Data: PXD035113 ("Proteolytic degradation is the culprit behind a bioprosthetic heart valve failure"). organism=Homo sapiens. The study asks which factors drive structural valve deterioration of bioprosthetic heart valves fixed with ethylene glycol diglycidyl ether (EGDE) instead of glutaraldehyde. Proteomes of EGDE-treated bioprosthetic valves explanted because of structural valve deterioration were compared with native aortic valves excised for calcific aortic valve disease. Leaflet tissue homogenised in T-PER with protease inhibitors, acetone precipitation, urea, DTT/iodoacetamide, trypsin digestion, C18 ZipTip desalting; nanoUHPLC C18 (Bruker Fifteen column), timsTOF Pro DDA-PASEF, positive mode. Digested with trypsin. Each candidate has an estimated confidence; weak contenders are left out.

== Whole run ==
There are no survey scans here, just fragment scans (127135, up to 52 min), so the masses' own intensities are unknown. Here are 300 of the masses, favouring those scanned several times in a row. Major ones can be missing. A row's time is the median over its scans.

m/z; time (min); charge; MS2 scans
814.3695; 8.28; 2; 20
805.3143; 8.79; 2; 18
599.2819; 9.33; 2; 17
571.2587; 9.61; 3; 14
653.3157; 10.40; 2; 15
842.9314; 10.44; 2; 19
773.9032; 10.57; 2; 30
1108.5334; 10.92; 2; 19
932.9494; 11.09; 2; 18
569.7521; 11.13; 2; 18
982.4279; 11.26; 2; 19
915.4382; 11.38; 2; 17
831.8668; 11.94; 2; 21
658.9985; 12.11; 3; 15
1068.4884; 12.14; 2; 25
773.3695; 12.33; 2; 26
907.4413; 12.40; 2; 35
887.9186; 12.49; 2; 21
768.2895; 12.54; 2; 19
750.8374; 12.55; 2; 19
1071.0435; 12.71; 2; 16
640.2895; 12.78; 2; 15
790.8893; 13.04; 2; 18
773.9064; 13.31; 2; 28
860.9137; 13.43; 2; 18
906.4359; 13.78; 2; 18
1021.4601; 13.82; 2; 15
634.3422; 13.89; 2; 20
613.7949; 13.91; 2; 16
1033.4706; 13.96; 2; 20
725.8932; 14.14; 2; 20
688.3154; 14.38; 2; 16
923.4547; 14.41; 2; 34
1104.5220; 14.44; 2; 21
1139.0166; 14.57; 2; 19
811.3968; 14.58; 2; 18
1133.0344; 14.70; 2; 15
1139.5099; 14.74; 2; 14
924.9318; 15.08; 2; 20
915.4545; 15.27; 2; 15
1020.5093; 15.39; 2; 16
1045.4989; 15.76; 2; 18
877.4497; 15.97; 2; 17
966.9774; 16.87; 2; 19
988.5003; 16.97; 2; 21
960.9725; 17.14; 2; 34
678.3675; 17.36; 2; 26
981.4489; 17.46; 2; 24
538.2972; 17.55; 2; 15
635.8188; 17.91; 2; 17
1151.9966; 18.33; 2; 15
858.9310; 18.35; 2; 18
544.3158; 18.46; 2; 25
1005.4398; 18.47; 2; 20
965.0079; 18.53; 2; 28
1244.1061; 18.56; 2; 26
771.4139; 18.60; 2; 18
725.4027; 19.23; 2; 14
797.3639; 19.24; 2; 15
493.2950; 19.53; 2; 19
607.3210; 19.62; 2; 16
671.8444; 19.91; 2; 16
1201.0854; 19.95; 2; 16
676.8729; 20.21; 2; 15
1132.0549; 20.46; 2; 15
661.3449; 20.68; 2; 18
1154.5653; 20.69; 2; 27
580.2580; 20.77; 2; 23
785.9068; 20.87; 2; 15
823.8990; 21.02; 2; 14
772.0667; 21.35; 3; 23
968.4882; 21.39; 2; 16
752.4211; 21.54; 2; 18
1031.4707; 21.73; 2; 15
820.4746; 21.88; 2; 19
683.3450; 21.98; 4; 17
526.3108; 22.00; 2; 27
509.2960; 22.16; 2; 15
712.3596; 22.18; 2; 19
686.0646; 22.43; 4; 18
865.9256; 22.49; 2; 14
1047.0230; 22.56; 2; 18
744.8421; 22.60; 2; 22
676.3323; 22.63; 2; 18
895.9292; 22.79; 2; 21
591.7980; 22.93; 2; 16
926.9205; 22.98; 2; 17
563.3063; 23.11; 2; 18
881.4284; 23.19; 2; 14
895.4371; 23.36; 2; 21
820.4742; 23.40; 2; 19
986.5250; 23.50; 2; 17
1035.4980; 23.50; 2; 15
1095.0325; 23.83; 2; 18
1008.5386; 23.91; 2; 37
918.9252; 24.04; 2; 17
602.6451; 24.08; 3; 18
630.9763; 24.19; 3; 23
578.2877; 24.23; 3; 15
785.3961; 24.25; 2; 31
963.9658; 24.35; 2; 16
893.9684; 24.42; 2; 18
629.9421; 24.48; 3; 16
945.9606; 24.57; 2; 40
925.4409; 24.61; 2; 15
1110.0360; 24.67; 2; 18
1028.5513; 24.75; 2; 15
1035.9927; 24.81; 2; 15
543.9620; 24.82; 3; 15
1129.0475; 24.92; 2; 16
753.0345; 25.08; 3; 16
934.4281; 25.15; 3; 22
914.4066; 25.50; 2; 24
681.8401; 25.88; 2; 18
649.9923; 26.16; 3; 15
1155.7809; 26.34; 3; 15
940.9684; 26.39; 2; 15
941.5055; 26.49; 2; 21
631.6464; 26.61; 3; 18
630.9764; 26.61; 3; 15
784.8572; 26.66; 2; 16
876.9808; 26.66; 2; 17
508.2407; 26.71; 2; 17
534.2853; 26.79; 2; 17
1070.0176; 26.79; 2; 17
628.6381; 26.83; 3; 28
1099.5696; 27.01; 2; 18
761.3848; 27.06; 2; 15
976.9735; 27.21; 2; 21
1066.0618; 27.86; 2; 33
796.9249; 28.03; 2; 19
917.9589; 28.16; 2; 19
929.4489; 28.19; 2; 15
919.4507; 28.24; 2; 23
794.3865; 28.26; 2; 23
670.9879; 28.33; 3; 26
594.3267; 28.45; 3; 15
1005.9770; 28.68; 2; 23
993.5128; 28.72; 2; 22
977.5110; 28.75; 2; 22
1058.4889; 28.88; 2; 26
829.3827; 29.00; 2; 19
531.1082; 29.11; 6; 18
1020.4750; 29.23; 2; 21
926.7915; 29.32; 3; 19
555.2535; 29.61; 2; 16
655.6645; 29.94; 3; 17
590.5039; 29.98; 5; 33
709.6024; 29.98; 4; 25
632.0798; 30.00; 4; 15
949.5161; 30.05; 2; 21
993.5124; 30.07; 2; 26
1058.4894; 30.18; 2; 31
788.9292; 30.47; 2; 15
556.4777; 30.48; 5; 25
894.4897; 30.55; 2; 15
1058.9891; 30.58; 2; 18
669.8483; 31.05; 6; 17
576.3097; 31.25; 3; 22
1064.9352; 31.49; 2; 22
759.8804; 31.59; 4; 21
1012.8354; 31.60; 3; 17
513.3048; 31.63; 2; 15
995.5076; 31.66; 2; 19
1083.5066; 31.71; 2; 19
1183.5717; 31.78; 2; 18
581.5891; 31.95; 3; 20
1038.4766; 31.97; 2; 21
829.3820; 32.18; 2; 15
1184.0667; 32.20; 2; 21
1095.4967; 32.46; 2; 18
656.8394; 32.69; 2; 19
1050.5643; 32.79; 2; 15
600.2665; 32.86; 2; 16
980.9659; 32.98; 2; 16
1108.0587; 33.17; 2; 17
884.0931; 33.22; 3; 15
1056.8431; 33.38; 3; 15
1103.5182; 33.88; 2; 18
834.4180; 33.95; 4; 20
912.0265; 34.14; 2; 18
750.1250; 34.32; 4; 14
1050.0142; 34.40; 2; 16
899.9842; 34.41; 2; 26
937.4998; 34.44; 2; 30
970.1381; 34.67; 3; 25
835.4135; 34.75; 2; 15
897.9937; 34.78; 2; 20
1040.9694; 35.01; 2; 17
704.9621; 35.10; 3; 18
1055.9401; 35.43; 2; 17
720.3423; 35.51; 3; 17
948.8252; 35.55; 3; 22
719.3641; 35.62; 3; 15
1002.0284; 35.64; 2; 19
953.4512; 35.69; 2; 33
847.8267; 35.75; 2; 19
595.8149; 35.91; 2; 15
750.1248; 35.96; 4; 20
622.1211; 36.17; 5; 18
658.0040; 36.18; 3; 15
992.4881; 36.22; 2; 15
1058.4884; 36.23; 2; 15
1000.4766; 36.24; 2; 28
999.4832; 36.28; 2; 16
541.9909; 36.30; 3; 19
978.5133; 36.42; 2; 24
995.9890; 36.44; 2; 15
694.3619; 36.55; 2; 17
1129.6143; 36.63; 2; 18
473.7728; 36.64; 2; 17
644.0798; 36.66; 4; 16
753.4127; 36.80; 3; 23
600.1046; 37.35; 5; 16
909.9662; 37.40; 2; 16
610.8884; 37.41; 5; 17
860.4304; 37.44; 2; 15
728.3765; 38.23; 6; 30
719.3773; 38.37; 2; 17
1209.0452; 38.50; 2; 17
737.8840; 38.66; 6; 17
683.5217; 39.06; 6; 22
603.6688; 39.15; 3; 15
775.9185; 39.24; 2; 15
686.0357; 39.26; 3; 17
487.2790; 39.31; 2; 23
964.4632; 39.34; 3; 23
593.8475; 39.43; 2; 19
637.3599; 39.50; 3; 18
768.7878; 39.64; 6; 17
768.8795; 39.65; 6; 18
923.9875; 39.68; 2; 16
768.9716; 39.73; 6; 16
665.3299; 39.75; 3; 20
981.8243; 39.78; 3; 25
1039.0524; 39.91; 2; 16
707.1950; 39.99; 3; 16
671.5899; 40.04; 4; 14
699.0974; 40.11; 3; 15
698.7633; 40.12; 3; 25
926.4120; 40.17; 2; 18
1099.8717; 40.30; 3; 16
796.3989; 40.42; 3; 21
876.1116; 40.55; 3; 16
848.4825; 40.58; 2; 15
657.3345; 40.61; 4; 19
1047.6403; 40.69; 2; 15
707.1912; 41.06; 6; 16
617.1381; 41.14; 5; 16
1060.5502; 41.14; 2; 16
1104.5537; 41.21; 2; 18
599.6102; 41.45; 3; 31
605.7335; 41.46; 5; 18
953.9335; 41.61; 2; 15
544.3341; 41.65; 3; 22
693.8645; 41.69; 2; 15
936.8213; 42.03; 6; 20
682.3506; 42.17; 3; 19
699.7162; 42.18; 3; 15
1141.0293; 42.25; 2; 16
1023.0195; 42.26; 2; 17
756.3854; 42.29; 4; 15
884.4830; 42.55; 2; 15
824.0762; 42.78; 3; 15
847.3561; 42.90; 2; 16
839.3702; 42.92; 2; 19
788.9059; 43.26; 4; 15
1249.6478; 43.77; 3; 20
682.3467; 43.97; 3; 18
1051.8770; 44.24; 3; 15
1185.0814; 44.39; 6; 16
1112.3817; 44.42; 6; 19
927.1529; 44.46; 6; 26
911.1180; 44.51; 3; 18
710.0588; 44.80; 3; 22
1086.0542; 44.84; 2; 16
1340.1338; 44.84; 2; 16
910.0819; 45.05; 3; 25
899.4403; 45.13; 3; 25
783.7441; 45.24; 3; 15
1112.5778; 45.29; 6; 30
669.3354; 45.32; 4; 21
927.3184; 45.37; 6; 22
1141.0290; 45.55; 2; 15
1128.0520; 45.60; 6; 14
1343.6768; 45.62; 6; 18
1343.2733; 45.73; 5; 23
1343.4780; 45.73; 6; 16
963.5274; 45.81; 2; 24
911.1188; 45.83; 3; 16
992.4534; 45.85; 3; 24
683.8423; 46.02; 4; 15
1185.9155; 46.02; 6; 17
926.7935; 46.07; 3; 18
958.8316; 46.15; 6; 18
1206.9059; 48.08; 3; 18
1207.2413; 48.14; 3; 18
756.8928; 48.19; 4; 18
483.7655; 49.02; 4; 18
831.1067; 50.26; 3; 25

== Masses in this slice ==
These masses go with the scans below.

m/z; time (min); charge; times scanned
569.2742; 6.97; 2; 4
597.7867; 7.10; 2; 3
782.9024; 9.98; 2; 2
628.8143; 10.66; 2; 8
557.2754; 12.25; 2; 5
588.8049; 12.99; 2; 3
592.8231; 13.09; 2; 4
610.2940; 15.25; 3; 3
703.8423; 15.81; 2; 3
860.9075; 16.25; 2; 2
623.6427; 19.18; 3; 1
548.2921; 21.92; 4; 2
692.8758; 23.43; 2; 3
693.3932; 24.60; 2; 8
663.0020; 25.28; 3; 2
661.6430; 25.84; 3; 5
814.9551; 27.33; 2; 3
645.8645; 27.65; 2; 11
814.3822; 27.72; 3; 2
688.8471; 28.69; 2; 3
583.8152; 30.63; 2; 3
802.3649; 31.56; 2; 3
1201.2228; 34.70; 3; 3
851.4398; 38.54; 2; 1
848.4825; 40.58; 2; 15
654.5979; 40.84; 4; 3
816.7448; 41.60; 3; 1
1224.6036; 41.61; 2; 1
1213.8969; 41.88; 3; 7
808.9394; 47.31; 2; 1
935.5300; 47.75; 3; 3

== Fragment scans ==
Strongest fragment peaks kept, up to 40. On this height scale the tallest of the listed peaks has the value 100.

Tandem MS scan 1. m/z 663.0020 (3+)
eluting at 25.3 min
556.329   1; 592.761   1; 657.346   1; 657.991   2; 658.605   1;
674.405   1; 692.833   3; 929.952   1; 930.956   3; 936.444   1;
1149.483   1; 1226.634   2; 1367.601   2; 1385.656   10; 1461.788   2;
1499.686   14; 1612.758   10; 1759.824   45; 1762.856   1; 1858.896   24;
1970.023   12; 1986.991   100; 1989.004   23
Interpreted peaks: y5+ (674.405), y10++ (692.833), y11+ +D (1499.686), y12+ +L (1612.758), y13+ +F (1759.824), y14+ +V (1858.896), y14++ (929.952), y4-NH3+ (556.329), y10-NH3+ (1367.601), p+ (1986.991)
Sequences that fit:
* KVFLDC[+57.0215]C[+57.0215]NYITELRR [90%]

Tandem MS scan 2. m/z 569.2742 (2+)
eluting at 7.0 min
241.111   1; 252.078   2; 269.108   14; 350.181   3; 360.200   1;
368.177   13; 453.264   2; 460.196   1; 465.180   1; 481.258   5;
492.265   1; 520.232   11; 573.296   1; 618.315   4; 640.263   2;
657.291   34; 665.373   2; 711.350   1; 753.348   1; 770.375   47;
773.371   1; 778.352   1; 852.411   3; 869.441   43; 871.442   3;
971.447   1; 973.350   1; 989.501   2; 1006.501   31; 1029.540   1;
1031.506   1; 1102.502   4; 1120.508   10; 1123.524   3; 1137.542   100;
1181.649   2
Interpreted peaks: y3+ +QGR (360.200), y4+ +C[+57.0215] (520.232), y5+ +H (657.291), y6+ +L (770.375), y7+ +V (869.441), y8+ +H (1006.501), b2+ +MH (269.108), b3+ +V (368.177), b4+ +L (481.258), b5+ +H (618.315), b6+ +C[+57.0215] (778.352), y5-NH3+ (640.263), y6-NH3+ (753.348), y7-NH3+ (852.411), a2+ (241.111), a4+ (453.264), p+ (1137.542)
Sequences that fit:
* MHVLHC[+57.0215]QGR [99%]

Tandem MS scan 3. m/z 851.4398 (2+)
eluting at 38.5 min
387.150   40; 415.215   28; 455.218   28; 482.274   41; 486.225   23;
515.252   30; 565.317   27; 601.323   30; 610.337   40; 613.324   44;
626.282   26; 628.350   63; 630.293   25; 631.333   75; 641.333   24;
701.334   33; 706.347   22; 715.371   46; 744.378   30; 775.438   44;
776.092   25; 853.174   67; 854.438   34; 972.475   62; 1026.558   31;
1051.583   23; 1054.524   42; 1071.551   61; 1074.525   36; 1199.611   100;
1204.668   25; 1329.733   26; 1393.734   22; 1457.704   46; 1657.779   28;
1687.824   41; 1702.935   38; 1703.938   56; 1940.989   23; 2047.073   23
Interpreted peaks: y5+ (631.333), y9+ (1074.525), b4+ (515.252), b5+ +L (628.350), b6+ +S (715.371), b8+ +EQ (972.475), b9+ +V (1071.551), b10+ +Q (1199.611), b12+ +EE (1457.704), y5-H2O+ (613.324), b5-H2O+ (610.337), b9-NH3+ (1054.524), internal QEE (387.150), internal VQEE (486.225)
Sequences that fit:
* WVQTLSEQVQEELL [99%]

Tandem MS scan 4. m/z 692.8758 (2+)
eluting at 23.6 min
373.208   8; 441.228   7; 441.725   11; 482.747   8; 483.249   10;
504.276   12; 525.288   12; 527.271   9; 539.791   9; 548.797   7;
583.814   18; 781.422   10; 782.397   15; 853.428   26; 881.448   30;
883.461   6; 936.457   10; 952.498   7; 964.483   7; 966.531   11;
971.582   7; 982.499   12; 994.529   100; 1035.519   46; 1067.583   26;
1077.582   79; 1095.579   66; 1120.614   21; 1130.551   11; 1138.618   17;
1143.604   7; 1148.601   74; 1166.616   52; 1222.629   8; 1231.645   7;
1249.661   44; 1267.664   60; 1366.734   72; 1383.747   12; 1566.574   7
Interpreted peaks: y11+ (1143.604), b8+ (881.448), b8++ (441.228), b9+ +L (994.529), b10+ +T (1095.579), b11+ +A (1166.616), b11++ (583.814), b12+ +T (1267.664), y4-H2O+ (373.208), b11-H2O+ (1148.601), b12-H2O+ (1249.661), a9+ (966.531), a10+ (1067.583), a11+ (1138.618)
Sequences that fit:
* LQDRGPDVLTATV [99%]

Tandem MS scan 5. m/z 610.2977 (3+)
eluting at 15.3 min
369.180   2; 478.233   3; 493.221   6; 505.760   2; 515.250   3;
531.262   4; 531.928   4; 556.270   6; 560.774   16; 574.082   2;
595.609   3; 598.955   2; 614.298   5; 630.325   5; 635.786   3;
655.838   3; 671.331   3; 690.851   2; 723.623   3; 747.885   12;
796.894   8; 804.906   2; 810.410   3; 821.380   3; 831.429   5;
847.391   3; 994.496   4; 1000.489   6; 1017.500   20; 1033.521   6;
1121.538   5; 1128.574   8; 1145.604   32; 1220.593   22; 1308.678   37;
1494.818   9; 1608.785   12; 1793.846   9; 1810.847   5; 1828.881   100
Interpreted peaks: y7+ (831.429), y9+ +GE (1017.500), y10+ +K (1145.604), y11+ +Y (1308.678), y12++ +W (747.885), y13+ +N (1608.785), y13++ (804.906), y5-NH3+ (614.298), y9-NH3+ (1000.489), y10-NH3+ (1128.574), p+ (1828.881), internal YKGE (478.233)
Sequences that fit:
* GYNWYKGETVDANRR [90%]

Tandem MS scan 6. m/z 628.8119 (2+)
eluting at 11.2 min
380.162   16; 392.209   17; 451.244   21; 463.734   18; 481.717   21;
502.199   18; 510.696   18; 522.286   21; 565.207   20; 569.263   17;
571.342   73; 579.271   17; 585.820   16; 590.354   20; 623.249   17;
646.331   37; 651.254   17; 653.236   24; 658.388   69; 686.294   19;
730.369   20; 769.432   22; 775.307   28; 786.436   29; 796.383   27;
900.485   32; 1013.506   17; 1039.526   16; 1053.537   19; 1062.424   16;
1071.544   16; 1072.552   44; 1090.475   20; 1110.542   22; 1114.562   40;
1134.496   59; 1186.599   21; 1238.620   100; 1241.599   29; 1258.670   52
Interpreted peaks: y5+ (571.342), y6+ +S (658.388), y7+ +Q (786.436), y8+ +N (900.485), y10+ +GN (1071.544), b7+ (686.294), y10-H2O+ (1053.537)
Sequences that fit:
* ANGNNQSPVDIK [80%]

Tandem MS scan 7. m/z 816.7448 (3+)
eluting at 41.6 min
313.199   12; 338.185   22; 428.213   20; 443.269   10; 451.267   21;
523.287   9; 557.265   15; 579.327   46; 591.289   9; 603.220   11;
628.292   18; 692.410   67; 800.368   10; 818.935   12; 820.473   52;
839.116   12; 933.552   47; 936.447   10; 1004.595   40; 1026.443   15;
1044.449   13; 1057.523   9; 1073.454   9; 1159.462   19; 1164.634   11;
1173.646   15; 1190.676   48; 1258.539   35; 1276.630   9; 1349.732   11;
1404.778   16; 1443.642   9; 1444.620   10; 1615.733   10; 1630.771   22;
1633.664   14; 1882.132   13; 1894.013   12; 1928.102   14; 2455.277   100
Interpreted peaks: y2+ +YR (338.185), y3+ +L (451.267), y4+ +Q (579.327), y5+ +L (692.410), y6+ +Q (820.473), y7+ +L (933.552), y8+ +A (1004.595), y9+ +W (1190.676), y11+ +DV (1404.778), b4+ (428.213), b5+ +E (557.265), b6+ +A (628.292), b10+ (1044.449), b11+ +D (1159.462), b12+ +V (1258.539), b13+ +W (1444.620), y9-NH3+ (1173.646), b10-H2O+ (1026.443)
Sequences that fit:
* NALEEAGC[+57.0215]QADVWALQLQLYR [90%]

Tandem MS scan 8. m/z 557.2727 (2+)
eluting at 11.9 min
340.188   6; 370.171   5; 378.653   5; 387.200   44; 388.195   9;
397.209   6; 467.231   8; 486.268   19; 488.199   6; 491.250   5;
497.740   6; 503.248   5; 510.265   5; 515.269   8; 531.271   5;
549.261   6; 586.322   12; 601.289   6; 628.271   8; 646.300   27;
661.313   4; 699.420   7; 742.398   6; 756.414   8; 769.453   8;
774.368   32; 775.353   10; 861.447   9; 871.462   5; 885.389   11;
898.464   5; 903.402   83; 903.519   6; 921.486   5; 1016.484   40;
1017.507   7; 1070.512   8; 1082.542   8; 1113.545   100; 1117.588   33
Interpreted peaks: y3+ +PDR (387.200), y4+ +V (486.268), y5+ +C[+57.0215] (646.300), y7+ +EQ (903.402), y8+ +L (1016.484), b3+ +PLE (340.188), y3-NH3+ (370.171), y7-H2O+ (885.389), p+ (1113.545)
Sequences that fit:
* PLEQC[+57.0215]VPDR [99%]

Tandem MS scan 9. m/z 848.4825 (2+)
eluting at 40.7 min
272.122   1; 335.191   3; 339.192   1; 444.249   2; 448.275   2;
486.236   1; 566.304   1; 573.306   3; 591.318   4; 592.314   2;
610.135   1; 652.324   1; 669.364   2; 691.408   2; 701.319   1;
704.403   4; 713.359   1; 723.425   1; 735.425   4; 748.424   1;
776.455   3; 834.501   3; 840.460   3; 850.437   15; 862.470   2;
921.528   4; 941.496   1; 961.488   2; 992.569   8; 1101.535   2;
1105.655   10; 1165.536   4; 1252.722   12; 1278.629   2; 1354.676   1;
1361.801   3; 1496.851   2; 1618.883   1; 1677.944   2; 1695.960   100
Interpreted peaks: y3+ +TSK (335.191), y4+ +L (448.275), y7+ +STV (735.425), y8+ +V (834.501), y9+ +S (921.528), y10+ +A (992.569), y11+ +L (1105.655), y12+ +F (1252.722), y14++ +DK (748.424), b4+ (444.249), b5+ +F (591.318), b6+ +L (704.403), b8+ +AS (862.470), b5-H2O+ (573.306), b11-H2O++ (566.304), p+ (1695.960)
Sequences that fit:
* SLDKFLASVSTVLTSK [99%]

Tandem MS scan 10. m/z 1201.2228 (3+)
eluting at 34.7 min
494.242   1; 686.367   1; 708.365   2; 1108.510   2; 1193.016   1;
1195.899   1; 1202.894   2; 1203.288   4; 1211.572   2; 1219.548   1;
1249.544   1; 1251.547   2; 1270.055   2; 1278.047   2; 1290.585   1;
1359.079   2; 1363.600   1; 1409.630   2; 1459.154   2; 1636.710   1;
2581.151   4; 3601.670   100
Interpreted peaks: y4+ (494.242), y6+ +TL (708.365), y23++ (1193.016), b6+ (686.367), b15+ (1636.710), b24++ (1290.585), p+ (3601.670)
Sequences that fit:
* EVTKEVVTSEDGSDC[+57.0215]PEAM[+15.9949]DLGTLSGIGTLDGFR [60%]

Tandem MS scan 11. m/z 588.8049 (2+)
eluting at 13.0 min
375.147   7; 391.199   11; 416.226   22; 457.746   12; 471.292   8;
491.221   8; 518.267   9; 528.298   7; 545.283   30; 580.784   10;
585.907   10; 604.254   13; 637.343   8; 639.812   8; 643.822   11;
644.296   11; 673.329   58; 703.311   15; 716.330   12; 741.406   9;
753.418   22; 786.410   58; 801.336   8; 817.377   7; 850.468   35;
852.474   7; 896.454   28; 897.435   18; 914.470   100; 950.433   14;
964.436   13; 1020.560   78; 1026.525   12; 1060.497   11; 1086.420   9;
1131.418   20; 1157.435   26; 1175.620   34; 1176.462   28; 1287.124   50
Interpreted peaks: y8+ (914.470), y8++ (457.746), b3+ +VYQ (391.199), b6+ +PGQ (673.329), b7+ +I (786.410), y8-H2O+ (896.454), y8-NH3+ (897.435), y9-NH3+ (1060.497)
Sequences that fit:
* VYQPGQITDR [90%]

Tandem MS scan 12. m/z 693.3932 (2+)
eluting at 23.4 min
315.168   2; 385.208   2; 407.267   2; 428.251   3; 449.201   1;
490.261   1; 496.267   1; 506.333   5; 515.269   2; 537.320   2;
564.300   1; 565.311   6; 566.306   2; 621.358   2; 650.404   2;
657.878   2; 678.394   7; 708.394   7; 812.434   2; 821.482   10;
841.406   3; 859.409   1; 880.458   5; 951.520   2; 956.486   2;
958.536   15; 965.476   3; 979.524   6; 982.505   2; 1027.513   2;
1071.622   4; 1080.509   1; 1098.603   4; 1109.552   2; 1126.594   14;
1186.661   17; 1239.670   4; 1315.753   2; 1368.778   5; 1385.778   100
Interpreted peaks: y3+ +FLK (407.267), y4+ +V (506.333), y5+ +D (621.358), y6+ +S (708.394), y7+ +L (821.482), y8+ +H (958.536), y9+ +L (1071.622), y10+ +D (1186.661), y11++ +K (657.878), b3+ +AKD (315.168), b4+ +L (428.251), b5+ +H (565.311), b6+ +L (678.394), b8+ +SD (880.458), b9+ +V (979.524), b9++ (490.261), b10+ +F (1126.594), b11+ +L (1239.670), b10-NH3+ (1109.552), a6+ (650.404), a10+ (1098.603), p+ (1385.778), internal SDVF (449.201)
Sequences that fit:
* AKDLHLSDVFLK [99%]

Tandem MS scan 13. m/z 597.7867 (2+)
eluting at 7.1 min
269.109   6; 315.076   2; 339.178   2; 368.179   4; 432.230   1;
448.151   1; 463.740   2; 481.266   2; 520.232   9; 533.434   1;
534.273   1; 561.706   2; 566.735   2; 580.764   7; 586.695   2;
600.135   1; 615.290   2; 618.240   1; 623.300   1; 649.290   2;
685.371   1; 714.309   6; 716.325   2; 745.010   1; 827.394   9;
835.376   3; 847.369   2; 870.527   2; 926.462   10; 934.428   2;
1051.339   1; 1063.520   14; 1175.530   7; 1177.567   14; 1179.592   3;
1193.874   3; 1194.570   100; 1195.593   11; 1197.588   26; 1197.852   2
Relative to scan 2, this peptide measures about 57.03 Da heavier. Shared peaks include that scan's b2+, b3+, b4+ and y4+. Shifted by that mass: that scan's b6+ to 835.376, y5+ to 714.309, y6+ to 827.394, y7+ to 926.462, y8+ to 1063.520.
Interpreted peaks: y4+ (520.232), y5+ +H[+57.0215] (714.309), y6+ +L (827.394), y7+ +V (926.462), y7++ (463.740), y8+ +H (1063.520), b2+ +MH (269.109), b3+ +V (368.179), b4+ +L (481.266), b6+ +H[+57.0215]C[+57.0215] (835.376), p+ (1194.570)
Sequences that fit:
* MHVLH[+57.0215]C[+57.0215]QGR [90%]

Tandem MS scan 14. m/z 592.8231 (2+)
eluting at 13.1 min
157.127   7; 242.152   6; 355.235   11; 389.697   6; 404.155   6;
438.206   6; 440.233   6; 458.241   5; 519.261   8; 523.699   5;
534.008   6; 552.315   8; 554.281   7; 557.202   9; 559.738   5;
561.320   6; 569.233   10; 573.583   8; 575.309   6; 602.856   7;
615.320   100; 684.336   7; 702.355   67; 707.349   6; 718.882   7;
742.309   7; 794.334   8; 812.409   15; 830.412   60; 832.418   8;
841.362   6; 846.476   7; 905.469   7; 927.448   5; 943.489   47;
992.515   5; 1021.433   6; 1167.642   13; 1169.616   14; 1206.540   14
Interpreted peaks: y6+ (615.320), y7+ +S (702.355), y8+ +Q (830.412), y9+ +I (943.489), b2+ +LQ (242.152), b3+ +I (355.235), y7-H2O+ (684.336), y8-H2O+ (812.409), b5-H2O+ (552.315), b10-H2O+ (992.515)
Sequences that fit:
* LQIQSPAGQSR [85%]

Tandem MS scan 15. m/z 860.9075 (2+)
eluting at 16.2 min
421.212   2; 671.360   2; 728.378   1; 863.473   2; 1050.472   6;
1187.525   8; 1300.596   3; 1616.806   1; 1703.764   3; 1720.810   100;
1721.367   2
Interpreted peaks: y9+ (1050.472), y10+ +H (1187.525), y11+ +L (1300.596), b4+ (421.212), b6+ +LH (671.360), b7+ +G (728.378), p+ (1720.810)
Sequences that fit:
* SGYLLHGSNEITC[+57.0215]NR [90%]

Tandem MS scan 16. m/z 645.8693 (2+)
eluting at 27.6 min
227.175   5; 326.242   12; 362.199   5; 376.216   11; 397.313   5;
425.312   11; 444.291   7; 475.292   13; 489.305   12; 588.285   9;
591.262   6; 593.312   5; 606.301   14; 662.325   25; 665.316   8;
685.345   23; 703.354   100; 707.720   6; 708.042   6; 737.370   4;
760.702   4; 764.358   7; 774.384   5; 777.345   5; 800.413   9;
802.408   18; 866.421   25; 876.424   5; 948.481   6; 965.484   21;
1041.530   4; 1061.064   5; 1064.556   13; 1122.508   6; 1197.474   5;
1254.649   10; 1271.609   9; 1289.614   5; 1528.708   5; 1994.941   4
Interpreted peaks: y8+ (866.421), y9+ +V (965.484), y10+ +V (1064.556), b2+ +IL (227.175), b3+ +V (326.242), b4+ +V (425.312), a4+ (397.313)
Sequences that fit:
* ILVVITDGEKFG [75%]

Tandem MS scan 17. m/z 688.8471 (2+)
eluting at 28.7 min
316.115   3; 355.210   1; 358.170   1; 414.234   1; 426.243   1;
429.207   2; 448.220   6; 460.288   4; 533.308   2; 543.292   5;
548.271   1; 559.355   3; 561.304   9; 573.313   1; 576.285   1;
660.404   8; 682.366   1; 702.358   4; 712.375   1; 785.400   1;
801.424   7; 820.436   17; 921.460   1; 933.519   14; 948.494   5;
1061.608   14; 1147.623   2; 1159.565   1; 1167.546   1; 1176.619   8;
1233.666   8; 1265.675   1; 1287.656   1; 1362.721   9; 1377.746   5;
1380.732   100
Interpreted peaks: y3+ +HKA (355.210), y4+ +A (426.243), y5+ +F (573.313), y6+ +E (702.358), y7+ +V (801.424), y8+ +F (948.494), y10+ +DL (1176.619), b3+ +AED (316.115), b10+ (1159.565), b11+ +K (1287.656)
Sequences that fit:
* AEDLFVEFAHKA [90%]

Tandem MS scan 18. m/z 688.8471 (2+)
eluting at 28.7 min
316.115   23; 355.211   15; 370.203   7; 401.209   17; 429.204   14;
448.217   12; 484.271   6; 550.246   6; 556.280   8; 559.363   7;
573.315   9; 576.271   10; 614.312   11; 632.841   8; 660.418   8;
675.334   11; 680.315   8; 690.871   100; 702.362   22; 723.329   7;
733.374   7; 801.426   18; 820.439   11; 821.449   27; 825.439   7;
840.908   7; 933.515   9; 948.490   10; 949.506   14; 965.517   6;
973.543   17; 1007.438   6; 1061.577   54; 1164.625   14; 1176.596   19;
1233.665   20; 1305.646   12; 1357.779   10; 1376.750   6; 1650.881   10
Same precursor as scan 17 and at about the same time. Recurring here: that scan's b3+, y3+, y5+, y6+, y7+, y8+ and y10+.
Interpreted peaks: y3+ +HKA (355.211), y5+ +FA (573.315), y6+ +E (702.362), y7+ +V (801.426), y7++ (401.209), y8+ +F (948.490), y9+ +L (1061.577), y10+ +D (1176.596), y11+ +E (1305.646), b3+ +AED (316.115), b4+ +L (429.204), b5+ +F (576.271), b6+ +V (675.334), y5-NH3+ (556.280)
Sequences that fit:
* AEDLFVEFAHKA [99%]

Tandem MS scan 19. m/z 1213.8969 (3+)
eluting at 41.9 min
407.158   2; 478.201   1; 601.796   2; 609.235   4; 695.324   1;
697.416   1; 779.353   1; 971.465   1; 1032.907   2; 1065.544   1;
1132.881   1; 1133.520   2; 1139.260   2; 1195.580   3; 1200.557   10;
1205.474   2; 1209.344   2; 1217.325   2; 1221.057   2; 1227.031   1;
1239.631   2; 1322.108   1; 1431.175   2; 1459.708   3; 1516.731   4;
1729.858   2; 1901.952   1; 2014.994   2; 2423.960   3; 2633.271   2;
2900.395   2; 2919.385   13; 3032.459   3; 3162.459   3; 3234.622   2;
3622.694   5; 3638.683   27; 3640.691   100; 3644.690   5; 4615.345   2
Interpreted peaks: y6+ (697.416), y14+ (1729.858), y17+ +N[+0.9840]GI (2014.994), y22+ (2633.271), y24++ +NN (1431.175), y25++ +G (1459.708), y27+ +MI (3162.459), y29+++ +YA (1132.881), b3+ +NEY (407.158), b4+ +A (478.201), b5+ +M (609.235), b7+ +IG (779.353), y25-H2O+ (2900.395)
Sequences that fit:
* NEYAMIGNNMITC[+57.0215]IN[+0.9840]GIWTELPM[+15.9949]C[+57.0215]VATHQLK [60%]
* NEYAMIGNNMITC[+57.0215]IN[+0.9840]GIW[+15.9949]TELPMC[+57.0215]VATHQLK [15%]
* NEYAMIGNNMITC[+57.0215]IN[+0.9840]GIWTELP[+15.9949]MC[+57.0215]VATHQLK [10%]

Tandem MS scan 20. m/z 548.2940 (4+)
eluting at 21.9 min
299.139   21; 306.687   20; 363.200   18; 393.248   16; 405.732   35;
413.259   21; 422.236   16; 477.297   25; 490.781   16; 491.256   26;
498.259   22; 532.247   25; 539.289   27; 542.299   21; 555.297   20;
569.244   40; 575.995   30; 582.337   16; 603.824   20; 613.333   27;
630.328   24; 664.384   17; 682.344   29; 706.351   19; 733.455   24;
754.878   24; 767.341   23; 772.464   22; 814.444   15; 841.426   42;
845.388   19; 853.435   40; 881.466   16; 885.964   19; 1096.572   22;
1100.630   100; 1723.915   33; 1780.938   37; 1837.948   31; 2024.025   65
Interpreted peaks: y5++ (306.687), y8++ +RPD (490.781), y9++ +E (555.297), y15+ (1723.915), y16+ +G (1780.938), y17+ +G (1837.948), y17+++ (613.333), b10+ (881.466)
Sequences that fit:
* APPSGGPGFLSIERPDSRPPR [50%]

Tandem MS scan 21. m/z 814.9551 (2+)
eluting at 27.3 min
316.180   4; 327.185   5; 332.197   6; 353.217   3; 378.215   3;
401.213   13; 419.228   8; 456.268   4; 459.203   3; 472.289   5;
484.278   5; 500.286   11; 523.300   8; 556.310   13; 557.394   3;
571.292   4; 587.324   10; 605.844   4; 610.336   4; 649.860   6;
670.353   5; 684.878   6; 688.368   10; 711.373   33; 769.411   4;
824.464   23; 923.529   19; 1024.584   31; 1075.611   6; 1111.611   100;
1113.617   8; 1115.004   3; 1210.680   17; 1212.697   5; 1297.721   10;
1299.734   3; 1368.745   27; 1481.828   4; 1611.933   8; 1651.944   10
Interpreted peaks: y3+ +K[+57.0215]YR (523.300), y4+ +S (610.336), y5+ +T (711.373), y6+ +L (824.464), y7+ +V (923.529), y8+ +T (1024.584), y9+ +S (1111.611), y9++ (556.310), y10+ +V (1210.680), y10++ (605.844), y11+ +S (1297.721), y12+ +A (1368.745), y12++ (684.878), y13+ +L (1481.828), b3+ +FLA (332.197), b4+ +S (419.228), b4-H2O+ (401.213), b5-H2O+ (500.286), b6-H2O+ (587.324), b7-H2O+ (688.368)
Sequences that fit:
* FLASVSTVLTSK[+57.0215]YR [70%]

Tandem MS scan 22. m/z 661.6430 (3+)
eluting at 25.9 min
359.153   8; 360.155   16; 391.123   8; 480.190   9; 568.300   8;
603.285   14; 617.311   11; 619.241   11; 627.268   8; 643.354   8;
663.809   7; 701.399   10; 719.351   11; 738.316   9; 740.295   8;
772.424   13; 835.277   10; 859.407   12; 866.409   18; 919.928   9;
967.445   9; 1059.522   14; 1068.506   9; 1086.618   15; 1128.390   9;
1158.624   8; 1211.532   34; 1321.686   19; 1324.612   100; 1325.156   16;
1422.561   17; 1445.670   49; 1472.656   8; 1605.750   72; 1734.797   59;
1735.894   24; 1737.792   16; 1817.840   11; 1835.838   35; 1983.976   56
Interpreted peaks: y6+ (701.399), y7+ +A (772.424), y12++ (643.354), y14+ +C[+57.0215]C[+57.0215] (1605.750), y15+ +E (1734.797), y16+ +T (1835.838), y16-H2O+ (1817.840), b3-H2O+ (360.155)
Sequences that fit:
* FTEC[+57.0215]C[+57.0215]QAADKAAC[+57.0215]LLPK [75%]

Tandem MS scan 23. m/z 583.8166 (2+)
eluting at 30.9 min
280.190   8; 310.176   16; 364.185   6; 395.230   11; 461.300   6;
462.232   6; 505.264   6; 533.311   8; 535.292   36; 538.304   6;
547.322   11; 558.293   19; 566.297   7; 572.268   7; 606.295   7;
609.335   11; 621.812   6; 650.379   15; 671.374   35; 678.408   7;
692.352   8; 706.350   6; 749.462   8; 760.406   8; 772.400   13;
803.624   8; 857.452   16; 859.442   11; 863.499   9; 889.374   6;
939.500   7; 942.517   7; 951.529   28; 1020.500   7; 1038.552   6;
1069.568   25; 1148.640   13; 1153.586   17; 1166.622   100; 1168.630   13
Interpreted peaks: y2+ +YK (310.176), y4+ +IW (609.335), y5+ +Y (772.400), y6+ +S (859.442), y8+ +PI (1069.568), y8++ (535.292), b4+ (395.230), b5+ +Y (558.293), b6+ +I (671.374), b7+ +W (857.452), b8+ +Y (1020.500), p+ (1166.622), internal ISY (364.185)
Sequences that fit:
* PPISYIWYK [99%]

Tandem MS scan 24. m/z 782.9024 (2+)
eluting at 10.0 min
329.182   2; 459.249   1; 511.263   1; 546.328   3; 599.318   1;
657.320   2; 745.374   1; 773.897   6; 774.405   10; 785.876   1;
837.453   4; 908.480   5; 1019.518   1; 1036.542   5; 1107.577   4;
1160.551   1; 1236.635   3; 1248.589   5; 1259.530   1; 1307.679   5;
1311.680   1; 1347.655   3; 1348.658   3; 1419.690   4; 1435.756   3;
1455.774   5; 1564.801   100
Interpreted peaks: y6+ (546.328), y8+ +QY (837.453), y9+ +A (908.480), y10+ +Q (1036.542), y11+ +A (1107.577), y12+ +E (1236.635), y13+ +A (1307.679), y14+ +K (1435.756), b3+ +EKA (329.182), b6+ +EAQ (657.320), b12+ (1248.589), b13+ +V (1347.655), y10-NH3+ (1019.518), p-H2O++ (773.897), p+ (1564.801), p-H2O++ isotope (774.405), b13+ isotope (1348.658)
Sequences that fit:
* EKAEAQAQYSAAVAK [99%]

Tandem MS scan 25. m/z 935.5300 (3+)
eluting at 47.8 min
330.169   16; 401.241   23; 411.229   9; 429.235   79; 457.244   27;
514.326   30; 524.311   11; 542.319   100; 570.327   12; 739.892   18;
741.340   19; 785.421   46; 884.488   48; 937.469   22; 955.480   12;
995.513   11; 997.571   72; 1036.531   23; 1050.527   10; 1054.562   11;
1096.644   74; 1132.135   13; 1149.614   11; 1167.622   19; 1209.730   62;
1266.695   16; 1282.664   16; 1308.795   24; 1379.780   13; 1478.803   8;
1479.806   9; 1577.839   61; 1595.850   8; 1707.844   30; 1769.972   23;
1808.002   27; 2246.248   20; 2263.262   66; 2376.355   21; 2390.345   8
Interpreted peaks: y3+ +YFK (457.244), y4+ +I (570.327), y6+ +NT (785.421), y7+ +V (884.488), y8+ +L (997.571), y9+ +V (1096.644), y10+ +L (1209.730), y11+ +V (1308.795), y20+ (2263.262), y20++ (1132.135), y21+ +I (2376.355), b3+ +ITD (330.169), b4+ +V (429.235), b5+ +I (542.319), b12+ (1282.664), b15+ +LTV (1595.850), b17+ +LV (1808.002), y20-NH3+ (2246.248), b4-H2O+ (411.229), b5-H2O+ (524.311), b15-H2O+ (1577.839), a4+ (401.241), a5+ (514.326)
Sequences that fit:
* ITDVIPSEAINELTVLVLVNTIYFK [99%]

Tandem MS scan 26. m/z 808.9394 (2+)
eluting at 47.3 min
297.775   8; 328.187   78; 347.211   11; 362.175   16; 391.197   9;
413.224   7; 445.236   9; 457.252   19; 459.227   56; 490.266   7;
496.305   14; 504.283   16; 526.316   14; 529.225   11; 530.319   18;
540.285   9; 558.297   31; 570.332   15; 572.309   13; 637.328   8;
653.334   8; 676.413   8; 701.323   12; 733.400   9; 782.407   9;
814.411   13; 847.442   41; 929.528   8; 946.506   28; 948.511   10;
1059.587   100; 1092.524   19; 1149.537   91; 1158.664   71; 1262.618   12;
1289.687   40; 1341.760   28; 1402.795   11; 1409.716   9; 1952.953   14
Interpreted peaks: y3+ +YFK (457.252), y4+ +I (570.332), y5+ +Y (733.400), y6+ +N (847.442), y7+ +V (946.506), y8+ +L (1059.587), y9+ +V (1158.664), y10+ +M (1289.687), y11+ +L (1402.795), b3+ +DVL (328.187), b4+ +M (459.227), b5+ +V (558.297), b5-H2O+ (540.285), internal NYI (391.197), internal LVNY (490.266)
Sequences that fit:
* DVLMVLVNYIYFK [99%]

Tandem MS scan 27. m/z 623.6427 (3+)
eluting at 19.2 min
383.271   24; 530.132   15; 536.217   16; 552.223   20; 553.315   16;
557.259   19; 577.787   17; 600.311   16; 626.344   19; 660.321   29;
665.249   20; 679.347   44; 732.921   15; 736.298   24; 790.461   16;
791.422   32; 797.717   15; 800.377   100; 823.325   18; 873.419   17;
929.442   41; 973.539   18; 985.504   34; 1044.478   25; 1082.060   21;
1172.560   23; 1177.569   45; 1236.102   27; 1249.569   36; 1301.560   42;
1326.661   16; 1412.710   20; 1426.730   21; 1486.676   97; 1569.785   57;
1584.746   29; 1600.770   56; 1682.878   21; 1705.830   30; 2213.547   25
Interpreted peaks: y6+ (679.347), y8+ +SY (929.442), y9+ +D (1044.478), y11+ +EQ (1301.560), y13+ +GQ (1486.676), y14++ +L (800.377), b3+ +[+57.0215]-IVL (383.271), b10-H2O+ (1172.560)
Sequences that fit:
* [+57.0215]-IVLGQEQDSYGGKFDR [35%]

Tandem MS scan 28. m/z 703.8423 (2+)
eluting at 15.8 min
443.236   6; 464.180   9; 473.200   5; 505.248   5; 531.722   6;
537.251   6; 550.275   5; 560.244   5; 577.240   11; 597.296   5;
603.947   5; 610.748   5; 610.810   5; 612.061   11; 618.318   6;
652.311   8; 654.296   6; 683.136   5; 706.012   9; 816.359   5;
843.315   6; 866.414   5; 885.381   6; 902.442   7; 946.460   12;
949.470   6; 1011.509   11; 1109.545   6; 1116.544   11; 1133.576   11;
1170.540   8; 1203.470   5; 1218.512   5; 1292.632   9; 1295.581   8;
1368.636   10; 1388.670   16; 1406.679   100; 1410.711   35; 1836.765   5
Interpreted peaks: y4+ (505.248), y5+ +I (618.318), y9+ (1133.576), b8+ (902.442), y9-NH3+ (1116.544), p+ (1406.679)
Sequences that fit:
* DGTWSNKIPTC[+57.0215]K [90%]

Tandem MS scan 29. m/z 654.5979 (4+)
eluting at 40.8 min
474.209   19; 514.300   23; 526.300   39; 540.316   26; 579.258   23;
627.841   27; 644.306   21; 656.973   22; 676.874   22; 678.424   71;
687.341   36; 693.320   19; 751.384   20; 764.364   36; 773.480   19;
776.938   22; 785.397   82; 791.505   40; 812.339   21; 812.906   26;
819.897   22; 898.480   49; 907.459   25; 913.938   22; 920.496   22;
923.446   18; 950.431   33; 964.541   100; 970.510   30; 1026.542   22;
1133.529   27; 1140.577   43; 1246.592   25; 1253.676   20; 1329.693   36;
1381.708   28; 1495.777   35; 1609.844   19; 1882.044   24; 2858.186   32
Interpreted peaks: y6+ (678.424), y7+ +L (791.505), y14++ (776.938), b7+ (693.320), b8+ +A (764.364), b9+ +W (950.431), b16++ (819.897), y7-H2O+ (773.480), b11-NH3+ (1133.529)
Sequences that fit:
* KADGSYAAWLSRGSSTWLTAFVLK [90%]

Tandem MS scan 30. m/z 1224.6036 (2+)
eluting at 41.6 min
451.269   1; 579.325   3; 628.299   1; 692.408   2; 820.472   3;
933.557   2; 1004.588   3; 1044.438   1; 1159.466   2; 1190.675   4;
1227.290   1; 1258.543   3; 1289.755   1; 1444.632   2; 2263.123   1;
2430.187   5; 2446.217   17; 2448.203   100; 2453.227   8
Same neutral mass as scan 7, in a different charge state and at about the same time. Shared peaks include scan 7's b13+, y3+, y4+, y5+, y6+, y7+, y8+ and y9+.
Interpreted peaks: y3+ +LYR (451.269), y4+ +Q (579.325), y5+ +L (692.408), y6+ +Q (820.472), y7+ +L (933.557), y8+ +A (1004.588), y9+ +W (1190.675), y10+ +V (1289.755), y19+ (2263.123), b6+ (628.299), b10+ (1044.438), b11+ +D (1159.466), b12+ +V (1258.543), b13+ +W (1444.632), p+ (2448.203)
Sequences that fit:
* NALEEAGC[+57.0215]QADVWALQLQLYR [99%]

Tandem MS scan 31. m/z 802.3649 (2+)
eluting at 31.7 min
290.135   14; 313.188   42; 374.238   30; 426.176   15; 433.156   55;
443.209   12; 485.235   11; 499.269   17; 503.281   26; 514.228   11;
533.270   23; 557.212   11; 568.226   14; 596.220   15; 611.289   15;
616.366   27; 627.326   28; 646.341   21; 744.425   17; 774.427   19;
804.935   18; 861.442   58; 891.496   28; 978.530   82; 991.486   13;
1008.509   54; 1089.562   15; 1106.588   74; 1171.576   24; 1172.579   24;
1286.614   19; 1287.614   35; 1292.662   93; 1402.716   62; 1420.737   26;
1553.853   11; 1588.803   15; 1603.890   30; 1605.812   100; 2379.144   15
Interpreted peaks: y5+ (533.270), y8+ +SQL (861.442), y9+ +F (1008.509), y10+ +Y (1171.576), y11+ +D (1286.614), b3+ +MWD (433.156), b4+ +Y (596.220), y9-NH3+ (991.486), a2+ (290.135), a4+ (568.226), y10+ isotope (1172.579)
Sequences that fit:
* MWDYFSQLSNNAK [99%]

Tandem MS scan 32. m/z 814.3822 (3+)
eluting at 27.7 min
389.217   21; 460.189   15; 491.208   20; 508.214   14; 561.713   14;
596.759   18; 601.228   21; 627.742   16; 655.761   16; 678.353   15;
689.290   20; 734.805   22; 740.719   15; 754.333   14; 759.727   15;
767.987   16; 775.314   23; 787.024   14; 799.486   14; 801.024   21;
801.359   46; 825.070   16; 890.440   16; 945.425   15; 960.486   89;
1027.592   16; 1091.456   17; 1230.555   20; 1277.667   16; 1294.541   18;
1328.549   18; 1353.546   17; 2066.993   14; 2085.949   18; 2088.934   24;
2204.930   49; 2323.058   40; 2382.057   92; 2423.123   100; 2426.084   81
Interpreted peaks: none
Sequences that fit: unidentified

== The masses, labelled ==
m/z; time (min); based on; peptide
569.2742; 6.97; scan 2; MHVLHC[+57.0215]QGR
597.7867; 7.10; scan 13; MHVLH[+57.0215]C[+57.0215]QGR
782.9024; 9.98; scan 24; EKAEAQAQYSAAVAK
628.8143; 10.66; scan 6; ANGNNQSPVDIK (uncertain)
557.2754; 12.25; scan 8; PLEQC[+57.0215]VPDR
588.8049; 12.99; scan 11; VYQPGQITDR
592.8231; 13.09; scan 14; LQIQSPAGQSR
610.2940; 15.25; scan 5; GYNWYKGETVDANRR
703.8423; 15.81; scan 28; DGTWSNKIPTC[+57.0215]K
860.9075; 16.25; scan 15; SGYLLHGSNEITC[+57.0215]NR
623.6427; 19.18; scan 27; [+57.0215]-IVLGQEQDSYGGKFDR (only a guess)
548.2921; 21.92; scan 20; APPSGGPGFLSIERPDSRPPR (uncertain)
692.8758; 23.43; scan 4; LQDRGPDVLTATV
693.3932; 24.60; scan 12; AKDLHLSDVFLK
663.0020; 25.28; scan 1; KVFLDC[+57.0215]C[+57.0215]NYITELRR
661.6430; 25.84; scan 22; FTEC[+57.0215]C[+57.0215]QAADKAAC[+57.0215]LLPK (uncertain)
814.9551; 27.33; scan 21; FLASVSTVLTSK[+57.0215]YR (uncertain)
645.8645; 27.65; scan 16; ILVVITDGEKFG (uncertain)
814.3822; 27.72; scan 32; unknown
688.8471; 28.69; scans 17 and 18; AEDLFVEFAHKA
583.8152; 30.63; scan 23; PPISYIWYK
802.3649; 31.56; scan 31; MWDYFSQLSNNAK
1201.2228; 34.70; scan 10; EVTKEVVTSEDGSDC[+57.0215]PEAM[+15.9949]DLGTLSGIGTLDGFR (uncertain)
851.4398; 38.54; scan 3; WVQTLSEQVQEELL
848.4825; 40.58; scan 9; SLDKFLASVSTVLTSK
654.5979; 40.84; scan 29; KADGSYAAWLSRGSSTWLTAFVLK
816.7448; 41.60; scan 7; NALEEAGC[+57.0215]QADVWALQLQLYR
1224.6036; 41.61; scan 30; NALEEAGC[+57.0215]QADVWALQLQLYR
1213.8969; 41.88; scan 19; NEYAMIGNNMITC[+57.0215]IN[+0.9840]GIWTELPM[+15.9949]C[+57.0215]VATHQLK (site uncertain)
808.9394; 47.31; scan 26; DVLMVLVNYIYFK
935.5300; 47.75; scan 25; ITDVIPSEAINELTVLVLVNTIYFK